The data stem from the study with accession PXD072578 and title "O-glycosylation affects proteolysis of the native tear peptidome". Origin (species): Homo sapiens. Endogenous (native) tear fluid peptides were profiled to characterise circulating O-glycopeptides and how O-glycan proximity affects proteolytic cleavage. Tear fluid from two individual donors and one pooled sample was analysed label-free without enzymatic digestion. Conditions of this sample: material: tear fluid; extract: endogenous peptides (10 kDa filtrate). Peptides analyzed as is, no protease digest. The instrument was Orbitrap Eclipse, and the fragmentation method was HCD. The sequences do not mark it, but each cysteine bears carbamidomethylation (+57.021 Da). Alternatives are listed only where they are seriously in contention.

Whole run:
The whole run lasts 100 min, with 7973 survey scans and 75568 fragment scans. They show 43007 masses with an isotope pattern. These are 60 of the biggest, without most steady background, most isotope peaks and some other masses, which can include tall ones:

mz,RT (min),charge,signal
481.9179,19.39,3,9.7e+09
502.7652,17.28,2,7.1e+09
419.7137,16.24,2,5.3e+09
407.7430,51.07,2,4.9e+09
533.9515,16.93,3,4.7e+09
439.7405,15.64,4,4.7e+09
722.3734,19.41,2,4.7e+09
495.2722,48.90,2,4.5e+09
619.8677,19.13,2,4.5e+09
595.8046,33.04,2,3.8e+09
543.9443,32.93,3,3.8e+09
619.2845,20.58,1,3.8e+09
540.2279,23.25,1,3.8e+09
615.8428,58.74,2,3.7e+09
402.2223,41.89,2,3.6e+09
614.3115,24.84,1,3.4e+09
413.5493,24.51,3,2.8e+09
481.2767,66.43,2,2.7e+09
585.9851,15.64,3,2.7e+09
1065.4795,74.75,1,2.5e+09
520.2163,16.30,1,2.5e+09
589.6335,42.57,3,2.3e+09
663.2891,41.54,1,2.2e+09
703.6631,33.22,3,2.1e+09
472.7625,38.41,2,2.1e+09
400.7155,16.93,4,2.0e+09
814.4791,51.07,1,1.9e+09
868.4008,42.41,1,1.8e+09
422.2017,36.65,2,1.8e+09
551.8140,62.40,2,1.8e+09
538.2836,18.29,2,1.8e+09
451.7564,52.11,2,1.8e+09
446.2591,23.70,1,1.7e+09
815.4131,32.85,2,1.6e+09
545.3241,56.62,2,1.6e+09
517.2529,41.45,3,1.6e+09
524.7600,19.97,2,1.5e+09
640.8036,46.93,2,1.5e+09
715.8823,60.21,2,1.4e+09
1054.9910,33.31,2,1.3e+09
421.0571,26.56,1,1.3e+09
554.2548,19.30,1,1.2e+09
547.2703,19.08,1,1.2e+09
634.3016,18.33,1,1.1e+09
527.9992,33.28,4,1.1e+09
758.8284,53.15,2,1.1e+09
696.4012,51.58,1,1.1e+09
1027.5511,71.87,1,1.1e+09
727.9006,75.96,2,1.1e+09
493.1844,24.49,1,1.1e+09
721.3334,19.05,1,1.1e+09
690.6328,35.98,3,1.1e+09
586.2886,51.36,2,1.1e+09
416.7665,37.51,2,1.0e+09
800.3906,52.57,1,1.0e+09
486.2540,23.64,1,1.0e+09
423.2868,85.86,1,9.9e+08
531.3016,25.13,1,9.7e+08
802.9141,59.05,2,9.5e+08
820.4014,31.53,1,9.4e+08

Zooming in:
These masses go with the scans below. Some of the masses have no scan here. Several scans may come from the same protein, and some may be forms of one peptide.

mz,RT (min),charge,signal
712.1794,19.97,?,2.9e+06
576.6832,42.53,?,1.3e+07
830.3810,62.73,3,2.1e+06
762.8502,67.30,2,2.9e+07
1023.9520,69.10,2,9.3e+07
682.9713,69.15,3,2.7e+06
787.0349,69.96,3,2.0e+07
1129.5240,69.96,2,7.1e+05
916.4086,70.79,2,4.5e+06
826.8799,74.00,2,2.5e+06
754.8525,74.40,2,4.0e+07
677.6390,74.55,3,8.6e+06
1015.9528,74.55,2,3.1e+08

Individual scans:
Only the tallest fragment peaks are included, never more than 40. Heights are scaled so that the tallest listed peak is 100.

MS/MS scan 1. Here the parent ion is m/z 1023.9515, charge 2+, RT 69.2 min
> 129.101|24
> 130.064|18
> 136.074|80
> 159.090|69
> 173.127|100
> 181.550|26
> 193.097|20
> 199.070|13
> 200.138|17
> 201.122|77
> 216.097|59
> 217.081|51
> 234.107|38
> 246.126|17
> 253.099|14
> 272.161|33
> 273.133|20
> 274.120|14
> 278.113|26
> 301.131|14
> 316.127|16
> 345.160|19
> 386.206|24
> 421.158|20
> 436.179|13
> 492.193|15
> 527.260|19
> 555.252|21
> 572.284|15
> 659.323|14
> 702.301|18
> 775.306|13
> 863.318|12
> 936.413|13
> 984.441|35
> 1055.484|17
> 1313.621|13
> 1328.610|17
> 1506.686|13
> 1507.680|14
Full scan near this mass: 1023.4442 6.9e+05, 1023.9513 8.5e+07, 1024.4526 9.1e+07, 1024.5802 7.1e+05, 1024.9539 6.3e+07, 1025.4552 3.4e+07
First choice: SLANWM[+15.9949]CLAKWESGYNT (near certain)
From: Lysozyme C (LYZ, P61626)
Ions assigned: 136.074 = immonium Y, 159.090 = immonium W, 173.127 = a2, 200.138 = internal AK, 201.122 = b2, 216.097 = y2-H2O, 217.081 = y2-NH3, 234.107 = y2, 246.126 = internal CL-CO, 272.161 = b3, 273.133 = internal NW-CO, 274.120 = internal CL, 278.113 = internal YN, 301.131 = internal NW, 316.127 = internal WE, 345.160 = internal CLA, 386.206 = b4, 421.158 = internal M[+15.9949]CL, 436.179 = y4-H2O, 492.193 = internal M[+15.9949]CLA, 555.252 = b5-NH3, 572.284 = b5, 702.301 = b6-NH3, 984.441 = y8, 1055.484 = y9, 1328.610 = y11, 1506.686 = b12, 1507.680 = b12 iso1

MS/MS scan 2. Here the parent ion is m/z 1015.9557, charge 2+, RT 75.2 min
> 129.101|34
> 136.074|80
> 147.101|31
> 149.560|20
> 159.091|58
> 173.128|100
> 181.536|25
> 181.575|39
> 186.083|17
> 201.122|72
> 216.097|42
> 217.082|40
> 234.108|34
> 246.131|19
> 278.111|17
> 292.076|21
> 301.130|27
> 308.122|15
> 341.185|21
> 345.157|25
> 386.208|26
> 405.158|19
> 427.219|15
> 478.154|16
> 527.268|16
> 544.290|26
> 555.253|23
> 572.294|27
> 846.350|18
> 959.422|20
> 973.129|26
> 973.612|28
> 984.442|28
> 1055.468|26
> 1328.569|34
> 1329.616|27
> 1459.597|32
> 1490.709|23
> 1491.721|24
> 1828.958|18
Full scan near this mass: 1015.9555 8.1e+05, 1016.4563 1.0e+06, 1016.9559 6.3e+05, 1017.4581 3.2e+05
Compared with scan 1, the neutral mass is about 15.99 Da lighter. Recurring here: that scan's b2, b4, b5, y2, y8 and y9. Moved by the same mass: that scan's b12 to 1490.709.
First choice: SLANWMCLAKWESGYNT (near certain)
From: Lysozyme C (LYZ, P61626)
Ions assigned: 136.074 = immonium Y, 159.091 = immonium W, 173.128 = a2, 201.122 = b2, 216.097 = y2-H2O, 217.082 = y2-NH3, 234.108 = y2, 278.111 = internal YN, 292.076 = internal MC, 301.130 = internal NW, 308.122 = internal SGY, 345.157 = internal CLA, 386.208 = b4, 478.154 = internal WMC, 544.290 = a5, 555.253 = b5-NH3, 572.294 = b5, 959.422 = b8-NH3, 984.442 = y8, 1055.468 = y9, 1328.569 = y11, 1490.709 = b12, 1491.721 = b12 iso1

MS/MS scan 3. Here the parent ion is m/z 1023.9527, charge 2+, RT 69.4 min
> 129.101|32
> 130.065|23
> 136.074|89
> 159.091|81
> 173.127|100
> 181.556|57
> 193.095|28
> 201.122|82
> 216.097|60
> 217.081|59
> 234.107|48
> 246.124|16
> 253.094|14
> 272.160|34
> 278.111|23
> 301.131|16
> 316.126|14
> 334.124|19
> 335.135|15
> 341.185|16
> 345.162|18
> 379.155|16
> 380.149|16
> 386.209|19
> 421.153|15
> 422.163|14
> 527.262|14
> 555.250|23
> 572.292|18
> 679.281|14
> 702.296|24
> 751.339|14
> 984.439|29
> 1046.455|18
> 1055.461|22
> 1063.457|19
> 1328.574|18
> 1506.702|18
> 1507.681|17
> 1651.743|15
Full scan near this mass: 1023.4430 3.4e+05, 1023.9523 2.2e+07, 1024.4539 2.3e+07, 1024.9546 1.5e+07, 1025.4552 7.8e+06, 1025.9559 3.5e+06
Same precursor as scan 1 and at about the same time. Shared peaks include that scan's b2, b3, b4, b5, b12, y2, y8 and y9.
First choice: SLANWM[+15.9949]CLAKWESGYNT (near certain)
From: Lysozyme C (LYZ, P61626)
Ions assigned: 136.074 = immonium Y, 159.091 = immonium W, 173.127 = a2, 201.122 = b2, 216.097 = y2-H2O, 217.081 = y2-NH3, 234.107 = y2, 272.160 = b3, 278.111 = internal YN, 316.126 = internal WE, 335.135 = internal GYN, 379.155 = y3-H2O, 380.149 = y3-NH3, 386.209 = b4, 421.153 = internal M[+15.9949]CL, 422.163 = internal SGYN, 555.250 = b5-NH3, 572.292 = b5, 702.296 = b6-NH3, 984.439 = y8, 1046.455 = b9-NH3, 1055.461 = y9, 1063.457 = b9, 1328.574 = y11, 1506.702 = b12

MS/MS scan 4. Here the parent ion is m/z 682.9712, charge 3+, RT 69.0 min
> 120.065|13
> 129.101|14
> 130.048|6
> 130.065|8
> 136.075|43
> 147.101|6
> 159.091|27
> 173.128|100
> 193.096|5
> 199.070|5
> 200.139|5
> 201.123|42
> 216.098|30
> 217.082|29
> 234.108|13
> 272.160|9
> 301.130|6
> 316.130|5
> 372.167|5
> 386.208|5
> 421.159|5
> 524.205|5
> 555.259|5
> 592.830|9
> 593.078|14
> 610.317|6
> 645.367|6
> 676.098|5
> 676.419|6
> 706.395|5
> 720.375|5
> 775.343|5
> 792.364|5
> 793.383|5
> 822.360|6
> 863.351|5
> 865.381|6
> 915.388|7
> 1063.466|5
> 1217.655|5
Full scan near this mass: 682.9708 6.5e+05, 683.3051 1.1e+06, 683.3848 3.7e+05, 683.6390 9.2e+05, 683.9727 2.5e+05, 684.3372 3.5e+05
The same neutral mass as scan 3, in a different charge state and at about the same time. Shared peaks include that scan's b2, b3, b9 and y2.
First choice: SLANWM[+15.9949]CLAKWESGYNT (very likely)
From: Lysozyme C (LYZ, P61626)
Ions assigned: 120.065 = y1, 136.075 = immonium Y, 159.091 = immonium W, 173.128 = a2, 200.139 = internal AK, 201.123 = b2, 216.098 = y2-H2O, 217.082 = y2-NH3, 234.108 = y2, 272.160 = b3, 301.130 = internal NW, 316.130 = internal WE, 372.167 = internal ANW, 421.159 = internal M[+15.9949]CL, 555.259 = b5-NH3, 915.388 = y15-NH3²⁺, 1063.466 = b9

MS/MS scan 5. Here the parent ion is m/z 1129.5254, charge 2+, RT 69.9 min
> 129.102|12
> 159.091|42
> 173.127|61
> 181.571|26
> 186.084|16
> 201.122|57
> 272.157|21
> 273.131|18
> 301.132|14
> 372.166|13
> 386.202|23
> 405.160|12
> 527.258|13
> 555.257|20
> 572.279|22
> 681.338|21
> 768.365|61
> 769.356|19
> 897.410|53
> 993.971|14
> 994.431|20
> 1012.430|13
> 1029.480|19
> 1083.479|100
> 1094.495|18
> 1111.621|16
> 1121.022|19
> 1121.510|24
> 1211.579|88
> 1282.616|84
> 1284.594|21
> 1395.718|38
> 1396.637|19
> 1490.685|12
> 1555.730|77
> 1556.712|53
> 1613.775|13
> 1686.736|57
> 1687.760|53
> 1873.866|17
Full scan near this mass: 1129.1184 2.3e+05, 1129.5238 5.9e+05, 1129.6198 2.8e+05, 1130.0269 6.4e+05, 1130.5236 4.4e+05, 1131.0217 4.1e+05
Relative to scan 2, the neutral mass is about 227.14 Da heavier. The peaks in common include scan 2's b2, b4 and b12. Moved by the same mass: that scan's y8 to 1211.579 (y10 here), y9 to 1282.616 (y11 here), y11 to 1555.730 (y13 here).
First choice: SLANWMCLAKWESGYNTRA (near certain)
From: Lysozyme C (LYZ, P61626)
Ions assigned: 159.091 = immonium W, 173.127 = a2, 201.122 = b2, 272.157 = b3, 372.166 = internal ANW, 386.202 = b4, 405.160 = internal MCL, 555.257 = b5-NH3, 572.279 = b5, 681.338 = y6, 768.365 = y7, 769.356 = y13-H2O²⁺, 897.410 = y8, 1029.480 = y17²⁺, 1083.479 = y9, 1121.022 = parent-NH3²⁺, 1211.579 = y10, 1282.616 = y11, 1395.718 = y12, 1490.685 = b12, 1555.730 = y13

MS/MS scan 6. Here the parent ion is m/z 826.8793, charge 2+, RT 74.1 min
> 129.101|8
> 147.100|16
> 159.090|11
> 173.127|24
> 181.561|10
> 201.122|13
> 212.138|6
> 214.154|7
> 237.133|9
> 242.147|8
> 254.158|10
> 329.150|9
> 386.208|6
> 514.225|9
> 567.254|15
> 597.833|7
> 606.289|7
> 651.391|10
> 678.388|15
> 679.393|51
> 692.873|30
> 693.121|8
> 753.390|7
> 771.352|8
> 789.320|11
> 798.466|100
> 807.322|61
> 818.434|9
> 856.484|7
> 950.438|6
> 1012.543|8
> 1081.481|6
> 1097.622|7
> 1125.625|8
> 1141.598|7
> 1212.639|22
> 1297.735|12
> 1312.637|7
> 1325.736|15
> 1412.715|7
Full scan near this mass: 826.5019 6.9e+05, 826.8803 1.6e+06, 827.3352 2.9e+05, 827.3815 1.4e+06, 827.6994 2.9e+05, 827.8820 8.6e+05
Against scan 2, the neutral mass is about 378.15 Da lighter. Recurring here: scan 2's b2 and b4. Shifted by that mass: scan 2's y8 to 606.289 (y5 here), y11 to 950.438 (y8 here).
First choice: SLANWMCLAKWESG (very likely)
From: Lysozyme C (LYZ, P61626)
Ions assigned: 159.090 = immonium W, 173.127 = a2, 201.122 = b2, 386.208 = b4, 606.289 = y5, 950.438 = y8, 1081.481 = y9

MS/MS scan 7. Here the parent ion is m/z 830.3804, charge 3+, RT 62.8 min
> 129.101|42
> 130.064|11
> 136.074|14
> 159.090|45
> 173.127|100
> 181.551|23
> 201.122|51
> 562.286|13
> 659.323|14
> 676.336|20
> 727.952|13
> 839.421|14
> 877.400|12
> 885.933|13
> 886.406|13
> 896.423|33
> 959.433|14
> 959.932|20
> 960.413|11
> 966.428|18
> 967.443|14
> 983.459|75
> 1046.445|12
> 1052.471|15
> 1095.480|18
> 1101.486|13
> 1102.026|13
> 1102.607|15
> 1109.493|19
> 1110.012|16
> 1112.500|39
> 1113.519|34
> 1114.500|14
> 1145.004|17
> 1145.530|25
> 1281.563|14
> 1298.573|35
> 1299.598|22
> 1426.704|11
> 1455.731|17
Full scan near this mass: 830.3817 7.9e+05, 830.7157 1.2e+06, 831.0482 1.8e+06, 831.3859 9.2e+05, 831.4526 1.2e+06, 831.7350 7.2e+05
Relative to scan 4, the neutral mass is about 442.23 Da heavier. Shared peaks include scan 4's b2. Shifted by that mass: that scan's y1 to 562.286 (y5 here), y2 to 676.336 (y6 here).
First choice: SLANWM[+15.9949]CLAKWESGYNTRATN (near certain)
From: Lysozyme C (LYZ, P61626)
Ions assigned: 136.074 = immonium Y, 159.090 = immonium W, 173.127 = a2, 201.122 = b2, 562.286 = y5, 676.336 = y6, 877.400 = y15-NH3²⁺, 896.423 = y8, 959.433 = y16²⁺, 959.932 = y16²⁺ iso1, 966.428 = y9-NH3, 983.459 = y9, 1046.445 = b9-NH3, 1052.471 = y17²⁺, 1095.480 = y10-NH3, 1109.493 = y18²⁺, 1112.500 = y10, 1145.004 = y19²⁺, 1281.563 = y11-NH3, 1298.573 = y11

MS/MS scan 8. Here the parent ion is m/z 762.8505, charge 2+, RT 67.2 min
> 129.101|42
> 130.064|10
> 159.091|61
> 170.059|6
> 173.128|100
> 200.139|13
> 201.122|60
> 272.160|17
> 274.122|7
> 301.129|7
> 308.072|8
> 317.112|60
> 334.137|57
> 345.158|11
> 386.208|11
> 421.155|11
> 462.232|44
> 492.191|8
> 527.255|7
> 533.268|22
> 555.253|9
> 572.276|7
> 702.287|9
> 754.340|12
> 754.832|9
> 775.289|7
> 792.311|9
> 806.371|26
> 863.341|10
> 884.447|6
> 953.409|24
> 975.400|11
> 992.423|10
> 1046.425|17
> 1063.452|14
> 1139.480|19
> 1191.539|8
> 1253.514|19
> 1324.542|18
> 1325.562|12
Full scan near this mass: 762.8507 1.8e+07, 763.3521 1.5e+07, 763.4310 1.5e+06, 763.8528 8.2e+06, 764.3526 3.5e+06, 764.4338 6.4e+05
Against scan 1, the neutral mass is about 522.20 Da lighter. Recurring here: that scan's b2, b3, b4 and b5. Moved by the same mass: scan 1's y8 to 462.232 (y3 here).
First choice: SLANWM[+15.9949]CLAKWE (near certain)
From: Lysozyme C (LYZ, P61626)
Ions assigned: 159.091 = immonium W, 173.128 = a2, 200.139 = internal AK, 201.122 = b2, 272.160 = b3, 274.122 = internal CL, 301.129 = internal NW, 308.072 = internal M[+15.9949]C, 334.137 = y2, 345.158 = internal CLA, 386.208 = b4, 421.155 = internal M[+15.9949]CL, 462.232 = y3, 492.191 = internal M[+15.9949]CLA, 533.268 = y4, 555.253 = b5-NH3, 572.276 = b5, 702.287 = b6-NH3, 754.340 = parent-NH3²⁺, 806.371 = y6, 953.409 = y7, 975.400 = b8-NH3, 992.423 = b8, 1046.425 = b9-NH3, 1063.452 = b9, 1139.480 = y8, 1191.539 = b10, 1253.514 = y9

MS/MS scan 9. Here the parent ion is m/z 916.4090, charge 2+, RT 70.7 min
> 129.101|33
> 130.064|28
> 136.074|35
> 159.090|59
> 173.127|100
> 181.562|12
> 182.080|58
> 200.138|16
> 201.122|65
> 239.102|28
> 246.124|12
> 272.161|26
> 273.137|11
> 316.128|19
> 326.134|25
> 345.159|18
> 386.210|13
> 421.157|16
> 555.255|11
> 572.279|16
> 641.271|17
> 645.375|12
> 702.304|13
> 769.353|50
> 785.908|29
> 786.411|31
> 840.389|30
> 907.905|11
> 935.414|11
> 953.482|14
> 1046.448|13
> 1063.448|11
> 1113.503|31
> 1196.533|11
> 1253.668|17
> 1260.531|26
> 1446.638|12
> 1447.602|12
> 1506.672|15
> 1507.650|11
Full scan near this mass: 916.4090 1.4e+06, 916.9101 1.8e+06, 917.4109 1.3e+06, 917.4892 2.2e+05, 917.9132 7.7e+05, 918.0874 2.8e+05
Relative to scan 1, the neutral mass is about 215.09 Da lighter. Shared peaks include that scan's b2, b3, b4, b5 and b12. Shifted by that mass: scan 1's y8 to 769.353 (y6 here), y9 to 840.389 (y7 here), y11 to 1113.503 (y9 here).
First choice: SLANWM[+15.9949]CLAKWESGY (near certain)
From: Lysozyme C (LYZ, P61626)
Ions assigned: 136.074 = immonium Y, 159.090 = immonium W, 173.127 = a2, 182.080 = y1, 200.138 = internal AK, 201.122 = b2, 239.102 = y2, 272.161 = b3, 316.128 = internal WE, 326.134 = y3, 345.159 = internal CLA, 386.210 = b4, 421.157 = internal M[+15.9949]CL, 555.255 = b5-NH3, 572.279 = b5, 702.304 = b6-NH3, 769.353 = y6, 840.389 = y7, 907.905 = parent-NH3²⁺, 953.482 = y8, 1046.448 = b9-NH3, 1113.503 = y9, 1196.533 = y10-CH4SO, 1260.531 = y10, 1446.638 = y11, 1506.672 = b12

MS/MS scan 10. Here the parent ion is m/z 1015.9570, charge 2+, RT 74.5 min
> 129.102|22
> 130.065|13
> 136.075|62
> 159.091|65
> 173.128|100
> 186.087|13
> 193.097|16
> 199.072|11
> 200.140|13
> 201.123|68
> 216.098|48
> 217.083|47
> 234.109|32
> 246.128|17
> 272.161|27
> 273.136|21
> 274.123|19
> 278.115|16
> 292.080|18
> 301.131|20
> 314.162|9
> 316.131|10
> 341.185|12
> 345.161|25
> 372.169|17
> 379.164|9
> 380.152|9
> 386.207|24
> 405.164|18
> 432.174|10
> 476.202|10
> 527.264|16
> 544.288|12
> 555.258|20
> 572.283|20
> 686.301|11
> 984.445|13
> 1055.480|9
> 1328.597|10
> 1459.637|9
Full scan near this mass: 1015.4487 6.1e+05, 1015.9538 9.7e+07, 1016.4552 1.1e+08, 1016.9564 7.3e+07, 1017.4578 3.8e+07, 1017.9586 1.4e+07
The same precursor as scan 2. The peaks in common include scan 2's b2, b4, b5, y2, y8, y9 and y11.
First choice: SLANWMCLAKWESGYNT (near certain)
From: Lysozyme C (LYZ, P61626)
Ions assigned: 136.075 = immonium Y, 159.091 = immonium W, 173.128 = a2, 186.087 = internal AN, 200.140 = internal AK, 201.123 = b2, 216.098 = y2-H2O, 217.083 = y2-NH3, 234.109 = y2, 246.128 = internal CL-CO, 272.161 = b3, 273.136 = internal NW-CO, 274.123 = internal CL, 278.115 = internal YN, 292.080 = internal MC, 301.131 = internal NW, 316.131 = internal WE, 345.161 = internal CLA, 372.169 = internal ANW, 379.164 = y3-H2O, 386.207 = b4, 405.164 = internal MCL, 432.174 = internal NWM, 476.202 = internal MCLA, 544.288 = a5, 555.258 = b5-NH3, 572.283 = b5, 686.301 = b6-NH3, 984.445 = y8, 1055.480 = y9, 1328.597 = y11, 1459.637 = y12

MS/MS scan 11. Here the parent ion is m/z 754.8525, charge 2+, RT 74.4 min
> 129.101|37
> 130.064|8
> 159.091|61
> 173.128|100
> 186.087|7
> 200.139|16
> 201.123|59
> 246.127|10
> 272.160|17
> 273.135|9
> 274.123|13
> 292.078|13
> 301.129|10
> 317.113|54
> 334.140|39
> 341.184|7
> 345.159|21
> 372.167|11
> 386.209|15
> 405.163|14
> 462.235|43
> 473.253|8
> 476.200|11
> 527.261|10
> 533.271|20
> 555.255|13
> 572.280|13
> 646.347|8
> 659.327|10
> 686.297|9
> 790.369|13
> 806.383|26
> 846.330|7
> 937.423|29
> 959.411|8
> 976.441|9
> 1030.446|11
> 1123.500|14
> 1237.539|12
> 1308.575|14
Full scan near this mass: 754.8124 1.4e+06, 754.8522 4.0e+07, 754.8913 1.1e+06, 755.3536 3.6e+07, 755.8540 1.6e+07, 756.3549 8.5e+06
Relative to scan 8, this peptide measures about 16.00 Da lighter. The peaks in common include scan 8's b2, b3, b4, b5, y2, y3, y4 and y6. Shifted by that mass: scan 8's b8 to 976.441, y7 to 937.423, y8 to 1123.500, y9 to 1237.539.
First choice: SLANWMCLAKWE (near certain)
From: Lysozyme C (LYZ, P61626)
Ions assigned: 159.091 = immonium W, 173.128 = a2, 186.087 = internal AN, 200.139 = internal AK, 201.123 = b2, 246.127 = internal CL-CO, 272.160 = b3, 273.135 = internal NW-CO, 274.123 = internal CL, 292.078 = internal MC, 301.129 = internal NW, 334.140 = y2, 345.159 = internal CLA, 372.167 = internal ANW, 386.209 = b4, 405.163 = internal MCL, 462.235 = y3, 473.253 = internal CLAK, 476.200 = internal MCLA, 533.271 = y4, 555.255 = b5-NH3, 572.280 = b5, 646.347 = y5, 686.297 = b6-NH3, 806.383 = y6, 846.330 = b7-NH3, 937.423 = y7, 959.411 = b8-NH3, 976.441 = b8, 1030.446 = b9-NH3, 1123.500 = y8, 1237.539 = y9, 1308.575 = y10

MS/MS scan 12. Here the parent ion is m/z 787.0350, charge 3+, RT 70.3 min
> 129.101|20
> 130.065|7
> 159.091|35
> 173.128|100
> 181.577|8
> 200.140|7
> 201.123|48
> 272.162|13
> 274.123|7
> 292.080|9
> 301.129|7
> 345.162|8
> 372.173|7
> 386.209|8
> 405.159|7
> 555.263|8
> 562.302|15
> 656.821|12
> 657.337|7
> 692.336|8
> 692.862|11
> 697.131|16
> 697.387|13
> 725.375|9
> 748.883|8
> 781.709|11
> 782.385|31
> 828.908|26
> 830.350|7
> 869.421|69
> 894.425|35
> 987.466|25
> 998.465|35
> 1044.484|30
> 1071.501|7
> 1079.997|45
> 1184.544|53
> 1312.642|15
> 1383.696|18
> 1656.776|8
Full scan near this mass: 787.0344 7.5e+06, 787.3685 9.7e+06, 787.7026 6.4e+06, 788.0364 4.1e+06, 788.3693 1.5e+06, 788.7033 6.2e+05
Relative to scan 5, the neutral mass is about 101.05 Da heavier. Recurring here: scan 5's b2, b3 and b4. Shifted by that mass: scan 5's y6 to 782.385 (y7 here), y7 to 869.421 (y8 here), y8 to 998.465 (y9 here), y9 to 1184.544 (y10 here), y10 to 1312.642 (y11 here).
First choice: SLANWMCLAKWESGYNTRAT (near certain)
From: Lysozyme C (LYZ, P61626)
Ions assigned: 159.091 = immonium W, 173.128 = a2, 200.140 = internal AK, 201.123 = b2, 272.162 = b3, 274.123 = internal CL, 292.080 = internal MC, 345.162 = internal CLA, 372.173 = internal ANW, 386.209 = b4, 555.263 = b5-NH3, 562.302 = y5, 656.821 = y11²⁺, 692.336 = y12²⁺, 725.375 = y6, 748.883 = y13²⁺, 782.385 = y7, 828.908 = y14²⁺, 869.421 = y8, 894.425 = y15²⁺, 987.466 = y16²⁺, 998.465 = y9, 1044.484 = y17²⁺, 1071.501 = y18-NH3²⁺, 1079.997 = y18²⁺, 1184.544 = y10, 1312.642 = y11, 1383.696 = y12, 1656.776 = y14

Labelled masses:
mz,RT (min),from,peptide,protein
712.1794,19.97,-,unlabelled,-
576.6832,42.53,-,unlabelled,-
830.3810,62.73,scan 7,SLANWM[+15.9949]CLAKWESGYNTRATN,LYZ
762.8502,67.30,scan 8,SLANWM[+15.9949]CLAKWE,LYZ
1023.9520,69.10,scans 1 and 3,SLANWM[+15.9949]CLAKWESGYNT,LYZ
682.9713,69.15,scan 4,SLANWM[+15.9949]CLAKWESGYNT,LYZ
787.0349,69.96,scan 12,SLANWMCLAKWESGYNTRAT,LYZ
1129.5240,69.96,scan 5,SLANWMCLAKWESGYNTRA,LYZ
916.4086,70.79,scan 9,SLANWM[+15.9949]CLAKWESGY,LYZ
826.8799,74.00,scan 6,SLANWMCLAKWESG,LYZ
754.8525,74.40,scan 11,SLANWMCLAKWE,LYZ
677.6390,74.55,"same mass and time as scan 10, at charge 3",SLANWMCLAKWESGYNT,LYZ
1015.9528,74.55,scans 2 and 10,SLANWMCLAKWESGYNT,LYZ

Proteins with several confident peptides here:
- Scans 1, 2, 3, 4, 5, 6, 7, 8, 9, 10, 11 and 12: 7 peptides of Lysozyme C (LYZ, P61626). These scans cover residues 42-62 of its 148 residues.